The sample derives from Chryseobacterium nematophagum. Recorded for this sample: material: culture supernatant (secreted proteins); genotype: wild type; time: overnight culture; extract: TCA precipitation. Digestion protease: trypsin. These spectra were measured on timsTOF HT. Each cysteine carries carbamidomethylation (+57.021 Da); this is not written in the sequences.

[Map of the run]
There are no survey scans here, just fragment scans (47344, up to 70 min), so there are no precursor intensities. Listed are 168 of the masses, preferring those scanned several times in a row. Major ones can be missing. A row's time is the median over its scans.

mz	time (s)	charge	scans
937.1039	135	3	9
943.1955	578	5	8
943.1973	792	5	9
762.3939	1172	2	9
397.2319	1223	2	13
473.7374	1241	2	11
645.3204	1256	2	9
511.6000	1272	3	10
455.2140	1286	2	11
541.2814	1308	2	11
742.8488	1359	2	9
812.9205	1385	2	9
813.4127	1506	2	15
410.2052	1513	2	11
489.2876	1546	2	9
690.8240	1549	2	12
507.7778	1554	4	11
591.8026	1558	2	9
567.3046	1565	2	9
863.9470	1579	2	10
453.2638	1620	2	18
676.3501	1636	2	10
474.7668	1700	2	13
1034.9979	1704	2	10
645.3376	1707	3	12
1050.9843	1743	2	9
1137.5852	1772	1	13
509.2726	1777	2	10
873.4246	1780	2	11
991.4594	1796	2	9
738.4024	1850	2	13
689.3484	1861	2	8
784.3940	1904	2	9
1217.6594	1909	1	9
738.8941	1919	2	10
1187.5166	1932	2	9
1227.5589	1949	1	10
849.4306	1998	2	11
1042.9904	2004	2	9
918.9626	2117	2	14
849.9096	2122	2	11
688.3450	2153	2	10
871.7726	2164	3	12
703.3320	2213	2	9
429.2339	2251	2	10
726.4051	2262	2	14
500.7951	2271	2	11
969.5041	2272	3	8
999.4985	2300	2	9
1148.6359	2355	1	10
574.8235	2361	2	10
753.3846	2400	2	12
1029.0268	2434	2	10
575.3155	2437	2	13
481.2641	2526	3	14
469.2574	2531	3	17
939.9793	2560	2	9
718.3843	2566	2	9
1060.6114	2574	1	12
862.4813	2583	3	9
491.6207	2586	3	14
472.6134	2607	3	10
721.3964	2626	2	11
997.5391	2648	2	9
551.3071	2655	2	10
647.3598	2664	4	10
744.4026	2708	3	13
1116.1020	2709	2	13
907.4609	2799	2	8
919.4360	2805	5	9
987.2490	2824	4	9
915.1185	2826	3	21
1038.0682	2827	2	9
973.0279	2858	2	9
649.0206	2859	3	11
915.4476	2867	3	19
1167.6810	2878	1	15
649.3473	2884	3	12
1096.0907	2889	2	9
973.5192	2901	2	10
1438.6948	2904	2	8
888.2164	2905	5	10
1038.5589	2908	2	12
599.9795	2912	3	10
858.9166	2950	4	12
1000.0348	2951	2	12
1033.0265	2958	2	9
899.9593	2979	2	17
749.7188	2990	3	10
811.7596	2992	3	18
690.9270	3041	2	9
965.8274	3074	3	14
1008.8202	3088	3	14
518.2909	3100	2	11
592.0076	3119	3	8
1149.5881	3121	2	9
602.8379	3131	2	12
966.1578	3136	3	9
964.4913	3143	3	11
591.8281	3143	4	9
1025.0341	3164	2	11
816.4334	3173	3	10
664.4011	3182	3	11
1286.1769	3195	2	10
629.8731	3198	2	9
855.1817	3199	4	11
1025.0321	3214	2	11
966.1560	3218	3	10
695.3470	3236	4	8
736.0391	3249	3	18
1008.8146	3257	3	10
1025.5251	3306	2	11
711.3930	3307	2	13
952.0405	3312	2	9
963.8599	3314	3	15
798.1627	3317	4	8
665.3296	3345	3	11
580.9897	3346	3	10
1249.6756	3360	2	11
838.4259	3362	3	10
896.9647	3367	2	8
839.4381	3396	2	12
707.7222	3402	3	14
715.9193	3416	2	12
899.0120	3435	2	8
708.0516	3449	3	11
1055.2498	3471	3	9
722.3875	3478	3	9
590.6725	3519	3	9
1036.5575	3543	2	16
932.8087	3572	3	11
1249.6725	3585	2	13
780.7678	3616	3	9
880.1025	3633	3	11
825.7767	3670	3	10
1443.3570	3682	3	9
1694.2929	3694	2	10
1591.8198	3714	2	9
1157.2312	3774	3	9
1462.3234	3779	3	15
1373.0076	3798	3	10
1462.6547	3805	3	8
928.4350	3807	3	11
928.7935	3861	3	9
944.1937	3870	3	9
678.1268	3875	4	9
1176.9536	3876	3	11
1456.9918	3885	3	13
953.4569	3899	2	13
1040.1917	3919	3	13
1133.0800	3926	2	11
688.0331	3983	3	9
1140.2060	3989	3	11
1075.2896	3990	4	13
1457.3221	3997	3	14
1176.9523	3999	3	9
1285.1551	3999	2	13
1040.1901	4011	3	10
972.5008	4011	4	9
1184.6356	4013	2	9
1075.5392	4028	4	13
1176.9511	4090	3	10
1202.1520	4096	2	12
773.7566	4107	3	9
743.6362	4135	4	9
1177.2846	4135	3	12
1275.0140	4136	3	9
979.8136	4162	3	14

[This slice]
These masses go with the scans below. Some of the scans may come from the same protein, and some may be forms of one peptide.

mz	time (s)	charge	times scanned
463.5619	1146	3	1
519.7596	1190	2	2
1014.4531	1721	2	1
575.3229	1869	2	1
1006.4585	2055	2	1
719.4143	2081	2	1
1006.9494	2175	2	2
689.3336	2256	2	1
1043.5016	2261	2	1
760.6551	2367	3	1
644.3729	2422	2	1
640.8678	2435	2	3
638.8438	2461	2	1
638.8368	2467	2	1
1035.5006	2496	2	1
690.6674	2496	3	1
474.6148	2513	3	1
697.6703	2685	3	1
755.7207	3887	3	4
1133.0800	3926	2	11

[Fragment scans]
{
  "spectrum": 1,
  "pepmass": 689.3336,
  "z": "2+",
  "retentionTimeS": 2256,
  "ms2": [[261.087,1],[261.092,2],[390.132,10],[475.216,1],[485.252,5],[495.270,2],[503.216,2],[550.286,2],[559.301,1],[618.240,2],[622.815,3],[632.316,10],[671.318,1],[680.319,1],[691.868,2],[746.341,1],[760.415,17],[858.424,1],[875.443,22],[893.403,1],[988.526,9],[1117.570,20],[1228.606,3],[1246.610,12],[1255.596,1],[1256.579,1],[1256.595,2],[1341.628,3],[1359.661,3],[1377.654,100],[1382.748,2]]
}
Peak annotations:
485.252 → y3
632.316 → y4
760.415 → y5
875.443 → y6
988.526 → y7
1117.570 → y8
1246.610 → y9
261.092 → b2
390.132 → b3
503.216 → b4
618.240 → b5
746.341 → b6
893.403 → b7
858.424 → y6-NH3
550.286 → y8-H2O²⁺
1228.606 → y9-H2O
680.319 → precursor-H2O²⁺
1377.654 → precursor
What it could be: {"MEEIDKFYFR": "99%"}

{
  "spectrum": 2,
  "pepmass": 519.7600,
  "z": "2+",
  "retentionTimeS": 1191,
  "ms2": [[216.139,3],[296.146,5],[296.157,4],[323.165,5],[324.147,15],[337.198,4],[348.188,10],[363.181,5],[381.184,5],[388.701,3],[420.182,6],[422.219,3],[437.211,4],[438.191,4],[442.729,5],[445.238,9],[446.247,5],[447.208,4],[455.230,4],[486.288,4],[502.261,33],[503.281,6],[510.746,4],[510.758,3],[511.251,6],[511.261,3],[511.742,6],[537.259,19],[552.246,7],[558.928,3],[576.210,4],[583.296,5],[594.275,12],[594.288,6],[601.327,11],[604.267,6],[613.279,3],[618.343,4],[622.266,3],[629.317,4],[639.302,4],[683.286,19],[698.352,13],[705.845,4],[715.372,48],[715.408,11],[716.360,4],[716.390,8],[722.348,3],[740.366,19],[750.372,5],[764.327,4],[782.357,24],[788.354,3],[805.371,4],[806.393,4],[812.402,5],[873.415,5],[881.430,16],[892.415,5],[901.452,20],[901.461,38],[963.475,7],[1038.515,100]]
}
Peak annotations:
348.188 → y3
445.238 → y4
502.261 → y5
601.327 → y6
715.372 → y7
901.452 → y8
324.147 → b2
438.191 → b3
537.259 → b4
594.275 → b5
805.371 → b7
892.415 → b8
698.352 → y7-NH3
420.182 → b3-H2O
788.354 → b7-NH3
296.146 → a2
510.758 → precursor-H2O²⁺
511.251 → precursor-NH3²⁺
1038.515 → precursor
511.261 → precursor-H2O²⁺ isotope
What it could be: {"HWNVGPNSK": "99%"}

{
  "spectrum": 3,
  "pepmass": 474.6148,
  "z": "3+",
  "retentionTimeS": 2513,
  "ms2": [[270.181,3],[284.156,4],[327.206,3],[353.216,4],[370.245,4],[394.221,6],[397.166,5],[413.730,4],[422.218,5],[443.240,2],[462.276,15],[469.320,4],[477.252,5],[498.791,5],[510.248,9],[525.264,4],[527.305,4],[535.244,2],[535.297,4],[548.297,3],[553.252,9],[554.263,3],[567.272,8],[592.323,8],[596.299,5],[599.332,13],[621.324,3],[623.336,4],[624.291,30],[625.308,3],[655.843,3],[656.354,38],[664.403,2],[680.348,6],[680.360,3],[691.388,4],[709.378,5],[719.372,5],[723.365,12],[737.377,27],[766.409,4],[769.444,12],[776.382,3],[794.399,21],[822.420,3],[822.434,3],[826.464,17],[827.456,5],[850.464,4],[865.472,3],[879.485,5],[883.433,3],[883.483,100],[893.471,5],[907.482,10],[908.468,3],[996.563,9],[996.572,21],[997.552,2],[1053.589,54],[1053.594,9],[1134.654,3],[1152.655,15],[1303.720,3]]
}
Peak annotations:
462.276 → y4
599.332 → y5
656.354 → y6
769.444 → y7
826.464 → y8
413.730 → y8²⁺
883.483 → y9
996.563 → y10
498.791 → y10²⁺
1053.589 → y11
527.305 → y11²⁺
1152.655 → y12
270.181 → b3
327.206 → int(AVVG)
397.166 → int(GHMA)
What it could be: {"VAVVGLGGLGHMAIK": "99%"}

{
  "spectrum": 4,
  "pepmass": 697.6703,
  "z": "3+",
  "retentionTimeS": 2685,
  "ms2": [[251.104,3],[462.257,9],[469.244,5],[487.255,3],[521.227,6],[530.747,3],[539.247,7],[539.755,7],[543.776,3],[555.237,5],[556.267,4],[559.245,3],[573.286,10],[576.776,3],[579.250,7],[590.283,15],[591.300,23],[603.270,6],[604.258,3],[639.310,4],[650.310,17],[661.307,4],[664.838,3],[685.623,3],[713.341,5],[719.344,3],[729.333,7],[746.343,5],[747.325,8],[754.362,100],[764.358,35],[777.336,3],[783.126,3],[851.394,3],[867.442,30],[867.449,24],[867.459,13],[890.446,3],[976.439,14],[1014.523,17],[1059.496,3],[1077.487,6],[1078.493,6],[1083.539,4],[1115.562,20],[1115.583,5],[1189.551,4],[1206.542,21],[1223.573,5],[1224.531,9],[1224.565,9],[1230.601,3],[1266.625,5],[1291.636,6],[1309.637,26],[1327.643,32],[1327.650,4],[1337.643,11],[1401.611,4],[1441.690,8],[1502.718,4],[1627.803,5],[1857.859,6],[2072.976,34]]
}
Peak annotations:
462.257 → y4
591.300 → y5
754.362 → y6
867.449 → y7
1014.523 → y8
1115.562 → y9
1230.601 → y10
1327.643 → y11
1441.690 → y12
487.255 → b5
650.310 → b6
764.358 → b7
976.439 → b9
1077.487 → b10
539.247 → b10²⁺
1224.565 → b11
1337.643 → b12
1857.859 → b16
573.286 → y5-H2O
1309.637 → y11-H2O
469.244 → b5-H2O
746.343 → b7-H2O
747.325 → b7-NH3
1206.542 → b11-H2O
251.104 → int(SY)
521.227 → int(YEID)
1078.493 → b10 isotope
What it could be: {"GKDVSYNPDTFIYEIDSK": "99%"}

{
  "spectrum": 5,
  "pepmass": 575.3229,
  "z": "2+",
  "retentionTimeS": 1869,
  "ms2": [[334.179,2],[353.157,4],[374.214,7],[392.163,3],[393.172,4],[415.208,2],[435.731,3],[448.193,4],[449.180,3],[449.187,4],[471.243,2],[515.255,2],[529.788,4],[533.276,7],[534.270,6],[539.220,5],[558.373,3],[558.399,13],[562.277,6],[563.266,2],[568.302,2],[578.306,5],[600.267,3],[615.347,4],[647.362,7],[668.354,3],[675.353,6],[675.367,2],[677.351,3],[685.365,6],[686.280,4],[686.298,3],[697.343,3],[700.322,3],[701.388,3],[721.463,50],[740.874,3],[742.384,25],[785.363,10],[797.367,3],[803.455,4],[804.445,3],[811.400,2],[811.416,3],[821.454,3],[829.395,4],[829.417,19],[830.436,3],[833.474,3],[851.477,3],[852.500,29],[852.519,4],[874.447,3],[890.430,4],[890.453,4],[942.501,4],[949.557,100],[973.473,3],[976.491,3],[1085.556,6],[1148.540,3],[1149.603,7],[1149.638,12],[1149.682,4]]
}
Peak annotations:
558.399 → y5
721.463 → y6
852.500 → y7
949.557 → y8
1149.638 → precursor
334.179 → int(YGL)
392.163 → int(PMY)
449.187 → int(PMYG)
675.353 → int(PMYGLL)
What it could be: {"AEPMYGLLKK": "90%"}

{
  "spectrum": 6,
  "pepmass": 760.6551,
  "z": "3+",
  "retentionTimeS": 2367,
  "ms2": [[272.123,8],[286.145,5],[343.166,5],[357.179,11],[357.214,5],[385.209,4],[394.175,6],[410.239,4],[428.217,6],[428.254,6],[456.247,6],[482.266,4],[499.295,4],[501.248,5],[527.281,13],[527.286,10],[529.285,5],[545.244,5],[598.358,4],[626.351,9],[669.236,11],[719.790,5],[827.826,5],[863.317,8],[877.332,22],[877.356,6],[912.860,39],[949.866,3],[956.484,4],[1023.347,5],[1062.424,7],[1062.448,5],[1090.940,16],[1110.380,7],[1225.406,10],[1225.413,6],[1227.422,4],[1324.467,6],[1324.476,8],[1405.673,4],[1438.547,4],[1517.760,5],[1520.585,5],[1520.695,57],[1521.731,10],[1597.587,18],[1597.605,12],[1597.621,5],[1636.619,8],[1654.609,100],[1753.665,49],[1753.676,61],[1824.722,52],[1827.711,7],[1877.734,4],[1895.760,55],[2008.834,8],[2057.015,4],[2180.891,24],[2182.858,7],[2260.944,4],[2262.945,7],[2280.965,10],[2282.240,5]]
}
Peak annotations:
394.175 → y3
669.236 → y5
863.317 → y7
1023.347 → y8
1110.380 → y9
1225.406 → y10
1324.476 → y11
1597.587 → y13
1654.609 → y14
1753.676 → y15
877.332 → y15²⁺
1824.722 → y16
912.860 → y16²⁺
1895.760 → y17
2008.834 → y18
1062.424 → y19²⁺
2180.891 → y20
1090.940 → y20²⁺
272.123 → b3
385.209 → b4
456.247 → b5
527.281 → b6
626.351 → b7
956.484 → b10
1636.619 → y14-H2O
1877.734 → y17-H2O
357.214 → a4
428.254 → a5
598.358 → a7
357.179 → int(GDLA)
What it could be: {"VGDLAAVGCLVDSCGHCDSCK": "99%"}

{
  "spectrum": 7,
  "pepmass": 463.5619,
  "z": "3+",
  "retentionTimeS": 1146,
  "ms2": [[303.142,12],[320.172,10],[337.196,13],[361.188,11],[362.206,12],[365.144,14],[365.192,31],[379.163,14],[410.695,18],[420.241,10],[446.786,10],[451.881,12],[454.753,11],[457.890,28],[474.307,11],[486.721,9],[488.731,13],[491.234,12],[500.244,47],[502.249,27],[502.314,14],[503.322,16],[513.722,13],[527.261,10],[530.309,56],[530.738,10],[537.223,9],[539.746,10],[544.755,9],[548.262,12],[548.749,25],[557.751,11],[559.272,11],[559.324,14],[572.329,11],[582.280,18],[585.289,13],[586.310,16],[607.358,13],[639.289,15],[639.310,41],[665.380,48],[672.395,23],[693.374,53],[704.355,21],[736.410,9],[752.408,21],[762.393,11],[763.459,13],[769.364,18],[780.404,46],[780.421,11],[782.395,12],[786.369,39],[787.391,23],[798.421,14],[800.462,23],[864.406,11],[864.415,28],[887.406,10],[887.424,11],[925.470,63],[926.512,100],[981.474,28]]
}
Peak annotations:
362.206 → y3
582.280 → y5
639.310 → y6
786.369 → y7
887.424 → y8
365.192 → b4
502.249 → b5
864.415 → b9
557.751 → b11²⁺
769.364 → y7-NH3
585.289 → b6-H2O
548.749 → b11-H2O²⁺
337.196 → a4
457.890 → precursor-NH3³⁺
365.144 → int(GGYS)
379.163 → int(YSQ)
What it could be: {"HIGGHTFGGYSQK": "99%"}

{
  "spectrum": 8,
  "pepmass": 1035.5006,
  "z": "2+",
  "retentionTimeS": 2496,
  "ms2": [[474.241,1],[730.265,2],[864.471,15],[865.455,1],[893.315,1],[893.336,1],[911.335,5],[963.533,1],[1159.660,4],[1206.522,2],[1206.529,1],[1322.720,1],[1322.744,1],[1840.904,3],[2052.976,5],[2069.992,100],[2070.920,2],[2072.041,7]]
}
Peak annotations:
864.471 → y8
963.533 → y9
1159.660 → y11
1322.720 → y12
1840.904 → y17
911.335 → b8
1206.522 → b11
730.265 → b7-H2O
893.315 → b8-H2O
2069.992 → precursor
What it could be: {"NDWGGSMYPVVPGHEIVGR": "90%"}

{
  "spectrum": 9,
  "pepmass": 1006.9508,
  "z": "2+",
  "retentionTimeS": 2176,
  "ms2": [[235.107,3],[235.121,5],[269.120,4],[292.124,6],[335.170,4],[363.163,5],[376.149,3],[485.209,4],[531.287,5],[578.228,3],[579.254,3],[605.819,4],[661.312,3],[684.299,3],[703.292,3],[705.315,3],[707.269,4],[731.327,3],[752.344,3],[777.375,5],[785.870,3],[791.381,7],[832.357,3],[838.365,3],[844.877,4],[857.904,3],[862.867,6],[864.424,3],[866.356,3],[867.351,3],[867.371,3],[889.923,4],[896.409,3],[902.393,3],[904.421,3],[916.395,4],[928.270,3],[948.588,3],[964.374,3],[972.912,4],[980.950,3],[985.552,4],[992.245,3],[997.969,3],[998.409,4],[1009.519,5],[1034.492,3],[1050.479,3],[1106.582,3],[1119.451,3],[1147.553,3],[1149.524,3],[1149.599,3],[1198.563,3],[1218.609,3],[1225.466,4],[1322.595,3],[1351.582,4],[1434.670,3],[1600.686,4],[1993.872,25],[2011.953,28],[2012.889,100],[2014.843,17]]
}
Peak annotations:
531.287 → y4
791.381 → y6
1147.553 → y9
1434.670 → y12
235.107 → b2
292.124 → b3
363.163 → b4
866.356 → b9
1351.582 → b13
902.393 → y7-NH3
752.344 → y13-H2O²⁺
335.170 → a4
838.365 → a9
2012.889 → precursor
What it could be: {"AYGAESN[Deamidated]TADLQEMNIER": "75%"}

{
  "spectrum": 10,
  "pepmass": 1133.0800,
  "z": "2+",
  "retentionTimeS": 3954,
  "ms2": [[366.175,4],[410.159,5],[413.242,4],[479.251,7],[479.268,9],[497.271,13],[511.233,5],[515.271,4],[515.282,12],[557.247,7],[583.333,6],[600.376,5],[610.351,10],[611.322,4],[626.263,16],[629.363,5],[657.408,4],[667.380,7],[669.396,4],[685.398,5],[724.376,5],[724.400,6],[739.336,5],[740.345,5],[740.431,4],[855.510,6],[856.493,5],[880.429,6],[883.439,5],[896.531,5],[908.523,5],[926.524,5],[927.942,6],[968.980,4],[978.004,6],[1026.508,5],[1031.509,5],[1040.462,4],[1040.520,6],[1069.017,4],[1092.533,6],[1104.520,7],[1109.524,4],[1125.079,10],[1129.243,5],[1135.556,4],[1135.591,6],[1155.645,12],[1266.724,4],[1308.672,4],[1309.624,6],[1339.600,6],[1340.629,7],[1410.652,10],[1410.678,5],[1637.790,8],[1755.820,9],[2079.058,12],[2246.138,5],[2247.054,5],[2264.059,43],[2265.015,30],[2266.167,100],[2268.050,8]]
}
Peak annotations:
511.233 → y4
626.263 → y5
739.336 → y6
1109.524 → y9
1339.600 → y11
1410.652 → y12
1637.790 → y15
2079.058 → y20
515.282 → b6
685.398 → b8
855.510 → b10
926.524 → b11
1031.509 → y20-NH3²⁺
497.271 → b6-H2O
610.351 → b7-H2O
667.380 → b8-H2O
724.400 → b9-H2O
908.523 → b11-H2O
What it could be: {"SVAGSLIGGIAETQELLDFCGK": "90%"}

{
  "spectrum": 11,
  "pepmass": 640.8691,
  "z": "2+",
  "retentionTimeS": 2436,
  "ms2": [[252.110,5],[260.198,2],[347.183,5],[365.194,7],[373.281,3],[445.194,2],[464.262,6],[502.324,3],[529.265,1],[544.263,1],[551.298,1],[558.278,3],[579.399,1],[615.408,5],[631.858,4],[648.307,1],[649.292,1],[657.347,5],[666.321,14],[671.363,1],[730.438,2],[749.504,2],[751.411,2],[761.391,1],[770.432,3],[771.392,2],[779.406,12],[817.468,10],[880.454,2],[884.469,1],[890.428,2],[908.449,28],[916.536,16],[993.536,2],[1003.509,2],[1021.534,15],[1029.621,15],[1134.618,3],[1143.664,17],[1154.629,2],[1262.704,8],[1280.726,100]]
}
Peak annotations:
260.198 → y2
373.281 → y3
502.324 → y4
615.408 → y5
730.438 → y6
817.468 → y7
916.536 → y8
1029.621 → y9
1143.664 → y10
252.110 → b2
365.194 → b3
464.262 → b4
551.298 → b5
666.321 → b6
779.406 → b7
908.449 → b8
1021.534 → b9
1134.618 → b10
347.183 → b3-H2O
648.307 → b6-H2O
649.292 → b6-NH3
761.391 → b7-H2O
751.411 → a7
880.454 → a8
993.536 → a9
631.858 → precursor-H2O²⁺
1280.726 → precursor
445.194 → int(SDIE)
What it could be: {"HNIVSDIELIK": "99%"}

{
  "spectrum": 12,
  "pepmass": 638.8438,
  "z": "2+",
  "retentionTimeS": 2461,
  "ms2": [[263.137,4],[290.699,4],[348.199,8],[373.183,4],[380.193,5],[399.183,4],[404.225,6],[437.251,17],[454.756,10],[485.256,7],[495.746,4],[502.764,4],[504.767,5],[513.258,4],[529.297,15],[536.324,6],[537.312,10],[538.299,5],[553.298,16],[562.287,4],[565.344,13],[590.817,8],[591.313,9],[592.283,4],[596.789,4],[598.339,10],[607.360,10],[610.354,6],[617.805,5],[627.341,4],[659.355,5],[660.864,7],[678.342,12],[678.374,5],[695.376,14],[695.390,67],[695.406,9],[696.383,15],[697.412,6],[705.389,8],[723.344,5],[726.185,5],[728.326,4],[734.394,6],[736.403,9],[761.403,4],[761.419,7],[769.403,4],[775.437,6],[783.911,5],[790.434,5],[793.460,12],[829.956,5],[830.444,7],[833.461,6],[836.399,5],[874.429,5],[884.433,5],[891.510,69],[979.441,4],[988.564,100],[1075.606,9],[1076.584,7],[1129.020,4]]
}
Peak annotations:
485.256 → y3
598.339 → y4
695.390 → y5
348.199 → y5²⁺
891.510 → y7
988.564 → y8
1075.606 → y9
538.299 → y9²⁺
678.374 → y5-NH3
529.297 → y9-H2O²⁺
What it could be: {"SNSPPVPIFYR": "99%"}
Looks chimeric with: KEHLVEATNTEVKVYR (3+), giving y3 437.251, y4 565.344, b5 607.360, b6 736.403, y6 793.460

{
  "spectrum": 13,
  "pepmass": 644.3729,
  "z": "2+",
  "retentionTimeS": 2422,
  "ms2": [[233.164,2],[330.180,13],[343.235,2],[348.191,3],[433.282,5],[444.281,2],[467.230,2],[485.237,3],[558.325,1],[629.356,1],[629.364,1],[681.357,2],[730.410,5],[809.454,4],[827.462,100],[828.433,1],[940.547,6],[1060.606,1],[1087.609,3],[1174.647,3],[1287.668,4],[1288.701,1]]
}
Peak annotations:
343.235 → y3
444.281 → y4
629.364 → y6
827.462 → y8
940.547 → y9
1087.609 → y10
1174.647 → y11
348.191 → b3
558.325 → b5
730.410 → b7
809.454 → y8-H2O
330.180 → b3-H2O
485.237 → int(PTANT)
What it could be: {"ISFIPTANTPVK": "99%"}

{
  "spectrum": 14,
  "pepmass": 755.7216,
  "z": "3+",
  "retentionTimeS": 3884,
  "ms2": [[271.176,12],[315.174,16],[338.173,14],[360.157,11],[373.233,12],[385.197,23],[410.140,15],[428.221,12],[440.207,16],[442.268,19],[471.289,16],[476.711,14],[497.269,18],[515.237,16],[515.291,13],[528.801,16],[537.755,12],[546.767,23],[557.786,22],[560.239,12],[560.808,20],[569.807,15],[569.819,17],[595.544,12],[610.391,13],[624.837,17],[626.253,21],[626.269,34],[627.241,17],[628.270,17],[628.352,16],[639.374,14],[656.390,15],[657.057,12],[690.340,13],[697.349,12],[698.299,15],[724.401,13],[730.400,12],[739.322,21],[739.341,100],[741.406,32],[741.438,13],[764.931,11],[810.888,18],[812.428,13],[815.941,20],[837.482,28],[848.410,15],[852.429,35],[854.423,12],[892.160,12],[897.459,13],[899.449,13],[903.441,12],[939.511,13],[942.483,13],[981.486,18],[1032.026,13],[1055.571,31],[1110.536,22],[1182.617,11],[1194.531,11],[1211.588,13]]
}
The same neutral mass as scan 10, in a different charge state. Shared peaks include that scan's b6, y5 and y6.
Peak annotations:
626.253 → y5
739.341 → y6
852.429 → y7
981.486 → y8
515.291 → b6
1055.571 → b12
810.888 → y15-NH3²⁺
497.269 → b6-H2O
724.401 → b9-H2O
837.482 → b10-H2O
What it could be: {"SVAGSLIGGIAETQELLDFCGK": "90%"}

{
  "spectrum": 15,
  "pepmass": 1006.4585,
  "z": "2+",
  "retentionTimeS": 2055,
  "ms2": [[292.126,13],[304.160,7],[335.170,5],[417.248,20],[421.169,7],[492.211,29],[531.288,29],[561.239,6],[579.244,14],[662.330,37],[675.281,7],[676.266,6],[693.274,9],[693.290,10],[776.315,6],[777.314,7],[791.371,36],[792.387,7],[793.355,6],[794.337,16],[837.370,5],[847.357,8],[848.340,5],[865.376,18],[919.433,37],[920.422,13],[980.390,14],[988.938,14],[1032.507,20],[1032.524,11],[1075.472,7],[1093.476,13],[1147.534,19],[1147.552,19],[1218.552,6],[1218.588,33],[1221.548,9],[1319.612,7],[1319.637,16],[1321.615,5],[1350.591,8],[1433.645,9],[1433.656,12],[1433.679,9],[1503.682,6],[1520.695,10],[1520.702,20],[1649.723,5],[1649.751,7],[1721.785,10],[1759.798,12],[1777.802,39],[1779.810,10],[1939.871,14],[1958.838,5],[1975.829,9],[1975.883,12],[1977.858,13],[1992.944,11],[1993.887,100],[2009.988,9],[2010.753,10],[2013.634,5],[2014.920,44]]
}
Peak annotations:
304.160 → y2
417.248 → y3
531.288 → y4
662.330 → y5
791.371 → y6
919.433 → y7
1032.507 → y8
1147.534 → y9
1218.588 → y10
1319.637 → y11
1433.679 → y12
1520.702 → y13
1649.751 → y14
1777.802 → y16
292.126 → b3
492.211 → b5
579.244 → b6
693.290 → b7
794.337 → b8
865.376 → b9
980.390 → b10
1093.476 → b11
1221.548 → b12
1350.591 → b13
1503.682 → y13-NH3
1759.798 → y16-H2O
561.239 → b6-H2O
675.281 → b7-H2O
676.266 → b7-NH3
776.315 → b8-H2O
777.314 → b8-NH3
847.357 → b9-H2O
848.340 → b9-NH3
1075.472 → b11-H2O
What it could be: {"AYGAESNTADLQEMNIER": "99%"}

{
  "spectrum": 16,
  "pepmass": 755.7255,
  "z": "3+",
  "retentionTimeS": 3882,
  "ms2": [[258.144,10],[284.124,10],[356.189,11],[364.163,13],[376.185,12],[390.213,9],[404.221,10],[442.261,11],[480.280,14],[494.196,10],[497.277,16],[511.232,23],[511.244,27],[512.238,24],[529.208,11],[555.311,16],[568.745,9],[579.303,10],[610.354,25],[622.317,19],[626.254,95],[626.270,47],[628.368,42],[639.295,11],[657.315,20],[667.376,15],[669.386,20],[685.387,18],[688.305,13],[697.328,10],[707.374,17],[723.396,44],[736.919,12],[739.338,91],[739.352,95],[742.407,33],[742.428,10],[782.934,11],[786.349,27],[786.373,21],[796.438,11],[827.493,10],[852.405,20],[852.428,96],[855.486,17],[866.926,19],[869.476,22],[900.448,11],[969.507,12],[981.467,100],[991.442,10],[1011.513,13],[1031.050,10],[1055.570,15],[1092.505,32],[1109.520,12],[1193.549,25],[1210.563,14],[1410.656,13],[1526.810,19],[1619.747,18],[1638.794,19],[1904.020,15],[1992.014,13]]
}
Same neutral mass as scan 10, in a different charge state. Recurring here: that scan's b8, y4, y5, y6, y9 and y12.
Peak annotations:
364.163 → y3
511.232 → y4
626.254 → y5
739.338 → y6
852.428 → y7
981.467 → y8
1109.520 → y9
1210.563 → y10
1410.656 → y12
258.144 → b3
628.368 → b7
685.387 → b8
742.407 → b9
855.486 → b10
1055.570 → b12
1526.810 → b16
1092.505 → y9-NH3
1193.549 → y10-NH3
697.328 → y12-NH3²⁺
1619.747 → y15-H2O
866.926 → y16-H2O²⁺
497.277 → b6-H2O
610.354 → b7-H2O
667.376 → b8-H2O
827.493 → a10
376.185 → int(LDF)
What it could be: {"SVAGSLIGGIAETQELLDFCGK": "99%"}

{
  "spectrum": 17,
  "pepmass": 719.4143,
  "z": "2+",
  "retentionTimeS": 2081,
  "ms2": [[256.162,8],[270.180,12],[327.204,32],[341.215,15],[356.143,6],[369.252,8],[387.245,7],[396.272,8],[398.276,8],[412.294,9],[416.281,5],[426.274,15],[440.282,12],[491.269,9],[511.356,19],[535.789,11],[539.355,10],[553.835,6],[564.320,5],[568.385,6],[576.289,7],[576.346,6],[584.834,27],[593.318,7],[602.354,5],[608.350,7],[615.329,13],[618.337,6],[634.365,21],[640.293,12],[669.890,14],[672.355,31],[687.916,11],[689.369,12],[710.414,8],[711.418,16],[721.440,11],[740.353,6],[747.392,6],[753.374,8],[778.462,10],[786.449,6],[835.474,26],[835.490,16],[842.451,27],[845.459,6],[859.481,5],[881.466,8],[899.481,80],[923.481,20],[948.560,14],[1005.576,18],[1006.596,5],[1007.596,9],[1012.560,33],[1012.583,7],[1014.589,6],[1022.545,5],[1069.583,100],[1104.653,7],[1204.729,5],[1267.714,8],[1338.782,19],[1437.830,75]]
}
Relative to scan 3, the neutral mass is about 15.99 Da heavier. The peaks in common include that scan's b3. Shifted by that mass: that scan's y5 to 615.329, y6 to 672.355, y8 to 842.451, y9 to 899.481, y10 to 1012.560.
Peak annotations:
615.329 → y5
672.355 → y6
842.451 → y8
899.481 → y9
1012.560 → y10
1069.583 → y11
584.834 → y12²⁺
1267.714 → y13
634.365 → y13²⁺
1338.782 → y14
669.890 → y14²⁺
270.180 → b3
369.252 → b4
426.274 → b5
539.355 → b6
608.350 → y6-CH4SO
721.440 → y7-CH4SO
778.462 → y8-CH4SO
948.560 → y10-CH4SO
1104.653 → y12-CH4SO
398.276 → a5
710.414 → precursor-H2O²⁺
1437.830 → precursor
327.204 → int(AVVG)
356.143 → int(HM[Oxidation]A)
What it could be: {"VAVVGLGGLGHM[Oxidation]AIK": "99%"}

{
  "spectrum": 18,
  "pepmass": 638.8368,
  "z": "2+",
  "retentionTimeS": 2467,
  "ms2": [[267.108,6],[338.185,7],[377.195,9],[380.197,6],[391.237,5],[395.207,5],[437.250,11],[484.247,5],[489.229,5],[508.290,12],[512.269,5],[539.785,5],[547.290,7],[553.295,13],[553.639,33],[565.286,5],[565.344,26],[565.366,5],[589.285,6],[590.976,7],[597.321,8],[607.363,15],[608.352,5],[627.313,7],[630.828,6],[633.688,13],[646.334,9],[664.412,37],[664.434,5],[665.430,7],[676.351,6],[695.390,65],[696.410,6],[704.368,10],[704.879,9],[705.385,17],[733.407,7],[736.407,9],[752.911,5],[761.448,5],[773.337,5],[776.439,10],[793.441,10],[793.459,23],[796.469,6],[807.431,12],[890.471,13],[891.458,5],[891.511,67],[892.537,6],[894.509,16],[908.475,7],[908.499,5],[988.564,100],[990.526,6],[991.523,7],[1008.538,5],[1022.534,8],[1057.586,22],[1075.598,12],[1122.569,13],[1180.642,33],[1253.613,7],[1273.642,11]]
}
Same precursor as scan 12 and at about the same time. The peaks in common include scan 12's y5, y7, y8 and y9.
Peak annotations:
338.185 → y2
695.390 → y5
891.511 → y7
988.564 → y8
1075.598 → y9
1057.586 → y9-H2O
391.237 → int(PPVP)
What it could be: {"SNSPPVPIFYR": "99%"}
Looks chimeric with: KEHLVEATNTEVKVYR (3+), giving b3 395.207, y3 437.250, b4 508.290, y4 565.344, y5 664.412, y6 793.459, y7 894.509, b9 1022.534, y10 1180.642

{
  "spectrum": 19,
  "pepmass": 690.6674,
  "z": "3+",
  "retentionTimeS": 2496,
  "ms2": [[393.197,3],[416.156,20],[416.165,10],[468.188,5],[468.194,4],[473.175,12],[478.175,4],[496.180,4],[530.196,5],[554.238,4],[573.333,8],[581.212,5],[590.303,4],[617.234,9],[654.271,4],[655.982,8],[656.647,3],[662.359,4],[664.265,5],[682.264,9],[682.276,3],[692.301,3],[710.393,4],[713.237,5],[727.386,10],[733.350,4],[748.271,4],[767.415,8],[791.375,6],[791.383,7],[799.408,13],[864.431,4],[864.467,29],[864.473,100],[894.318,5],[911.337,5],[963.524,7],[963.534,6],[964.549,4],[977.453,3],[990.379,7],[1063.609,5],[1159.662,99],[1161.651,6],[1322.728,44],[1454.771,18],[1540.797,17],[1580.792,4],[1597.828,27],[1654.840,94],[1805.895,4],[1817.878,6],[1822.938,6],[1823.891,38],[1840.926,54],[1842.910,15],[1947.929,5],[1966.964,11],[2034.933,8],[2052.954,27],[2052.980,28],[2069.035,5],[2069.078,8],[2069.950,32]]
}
Same neutral mass as scan 8, at another charge and at about the same time. The peaks in common include that scan's b8, y8, y9, y11, y12 and y17.
Peak annotations:
573.333 → y5
710.393 → y6
767.415 → y7
864.467 → y8
963.534 → y9
1159.662 → y11
1322.728 → y12
727.386 → y13²⁺
1540.797 → y14
1597.828 → y15
799.408 → y15²⁺
1654.840 → y16
1840.926 → y17
416.156 → b3
473.175 → b4
530.196 → b5
617.234 → b6
748.271 → b7
911.337 → b8
1580.792 → y15-NH3
1822.938 → y17-H2O
1823.891 → y17-NH3
894.318 → b8-NH3
990.379 → b9-H2O
What it could be: {"NDWGGSMYPVVPGHEIVGR": "99%"}

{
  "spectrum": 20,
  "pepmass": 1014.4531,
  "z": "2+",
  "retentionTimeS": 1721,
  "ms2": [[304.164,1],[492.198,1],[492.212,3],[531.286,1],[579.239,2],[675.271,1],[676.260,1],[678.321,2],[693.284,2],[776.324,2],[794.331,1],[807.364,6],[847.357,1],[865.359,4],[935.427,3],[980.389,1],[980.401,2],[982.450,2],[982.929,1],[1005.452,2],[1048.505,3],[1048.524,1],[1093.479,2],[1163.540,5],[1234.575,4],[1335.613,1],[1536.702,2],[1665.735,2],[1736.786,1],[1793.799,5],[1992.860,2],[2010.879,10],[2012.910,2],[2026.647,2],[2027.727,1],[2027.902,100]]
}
Against scan 15, this peptide measures about 15.99 Da heavier. Shared peaks include that scan's b6, b7, b8, b9, b10, b11, y2 and y4. Shifted by that mass: that scan's y5 to 678.321, y6 to 807.364, y7 to 935.427, y8 to 1048.505, y9 to 1163.540.
Peak annotations:
304.164 → y2
531.286 → y4
678.321 → y5
807.364 → y6
935.427 → y7
1048.505 → y8
1163.540 → y9
1234.575 → y10
1335.613 → y11
1536.702 → y13
1665.735 → y14
1736.786 → y15
1793.799 → y16
492.212 → b5
579.239 → b6
693.284 → b7
794.331 → b8
865.359 → b9
980.401 → b10
1093.479 → b11
675.271 → b7-H2O
676.260 → b7-NH3
776.324 → b8-H2O
847.357 → b9-H2O
982.450 → precursor-CH4SO²⁺
1005.452 → precursor-H2O²⁺
2027.902 → precursor
What it could be: {"AYGAESNTADLQEM[Oxidation]NIER": "99%"}

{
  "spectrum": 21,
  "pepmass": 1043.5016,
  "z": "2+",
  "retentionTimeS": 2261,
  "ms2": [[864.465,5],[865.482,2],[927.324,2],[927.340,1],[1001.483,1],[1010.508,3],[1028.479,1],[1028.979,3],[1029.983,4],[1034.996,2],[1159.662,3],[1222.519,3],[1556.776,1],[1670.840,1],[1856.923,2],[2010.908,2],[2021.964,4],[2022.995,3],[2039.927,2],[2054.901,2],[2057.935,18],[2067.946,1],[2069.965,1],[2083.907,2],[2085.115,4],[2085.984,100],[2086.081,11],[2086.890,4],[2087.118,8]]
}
Relative to scan 8, the neutral mass is about 16.00 Da heavier. Recurring here: scan 8's y8 and y11. Moved by the same mass: that scan's b8 to 927.324, b11 to 1222.519, y17 to 1856.923.
Peak annotations:
864.465 → y8
1159.662 → y11
1556.776 → y14
1670.840 → y16
1856.923 → y17
927.324 → b8
1222.519 → b11
1034.996 → precursor-NH3²⁺
2085.984 → precursor
What it could be: {"NDWGGSM[Oxidation]YPVVPGHEIVGR": "90%"}

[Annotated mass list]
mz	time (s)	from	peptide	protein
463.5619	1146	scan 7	HIGGHTFGGYSQK	NAD(P)-dependent alcohol dehydrogenase (A0A3M7L7U6)
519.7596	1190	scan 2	HWNVGPNSK	NAD(P)-dependent alcohol dehydrogenase (A0A3M7L7U6)
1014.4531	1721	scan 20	AYGAESNTADLQEM[Oxidation]NIER	NAD(P)-dependent alcohol dehydrogenase (A0A3M7L7U6)
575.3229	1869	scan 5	AEPMYGLLKK	Uncharacterized protein (A0A3M7LBJ9)
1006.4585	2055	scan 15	AYGAESNTADLQEMNIER	NAD(P)-dependent alcohol dehydrogenase (A0A3M7L7U6)
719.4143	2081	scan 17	VAVVGLGGLGHM[Oxidation]AIK	NAD(P)-dependent alcohol dehydrogenase (A0A3M7L7U6)
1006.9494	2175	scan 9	AYGAESN[Deamidated]TADLQEMNIER (uncertain)	NAD(P)-dependent alcohol dehydrogenase (A0A3M7L7U6), if the peptide is right
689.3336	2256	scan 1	MEEIDKFYFR	Uncharacterized protein (A0A3M7LBJ9)
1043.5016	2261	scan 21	NDWGGSM[Oxidation]YPVVPGHEIVGR	NAD(P)-dependent alcohol dehydrogenase (A0A3M7L7U6)
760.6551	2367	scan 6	VGDLAAVGCLVDSCGHCDSCK	NAD(P)-dependent alcohol dehydrogenase (A0A3M7L7U6)
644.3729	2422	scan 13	ISFIPTANTPVK	Uncharacterized protein (A0A3M7LBJ9)
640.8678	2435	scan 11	HNIVSDIELIK	NAD(P)-dependent alcohol dehydrogenase (A0A3M7L7U6)
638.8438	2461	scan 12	SNSPPVPIFYR	Uncharacterized protein (A0A3M7LBJ9)
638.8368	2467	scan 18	SNSPPVPIFYR	Uncharacterized protein (A0A3M7LBJ9)
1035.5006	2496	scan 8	NDWGGSMYPVVPGHEIVGR	NAD(P)-dependent alcohol dehydrogenase (A0A3M7L7U6)
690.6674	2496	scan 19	NDWGGSMYPVVPGHEIVGR	NAD(P)-dependent alcohol dehydrogenase (A0A3M7L7U6)
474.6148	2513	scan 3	VAVVGLGGLGHMAIK	NAD(P)-dependent alcohol dehydrogenase (A0A3M7L7U6)
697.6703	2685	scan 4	GKDVSYNPDTFIYEIDSK	Uncharacterized protein (A0A3M7LBJ9)
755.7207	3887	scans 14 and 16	SVAGSLIGGIAETQELLDFCGK	NAD(P)-dependent alcohol dehydrogenase (A0A3M7L7U6)
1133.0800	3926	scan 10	SVAGSLIGGIAETQELLDFCGK	NAD(P)-dependent alcohol dehydrogenase (A0A3M7L7U6)

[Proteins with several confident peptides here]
- Scans 1, 4, 5, 12, 13 and 18: 5 peptides of Uncharacterized protein (D1632_07225, A0A3M7LBJ9). These scans cover residues 89-100, 104-121, 133-143 and 153-172 of its 325 residues.
- Scans 2, 3, 6, 7, 8, 10, 11, 14, 15, 16, 17, 19, 20 and 21: 8 peptides of NAD(P)-dependent alcohol dehydrogenase (D1632_17115, A0A3M7L7U6). These scans cover residues 8-25, 52-70, 83-103, 124-136, 172-195 and 292-324 of its 351 residues. Scan 9 may belong here too.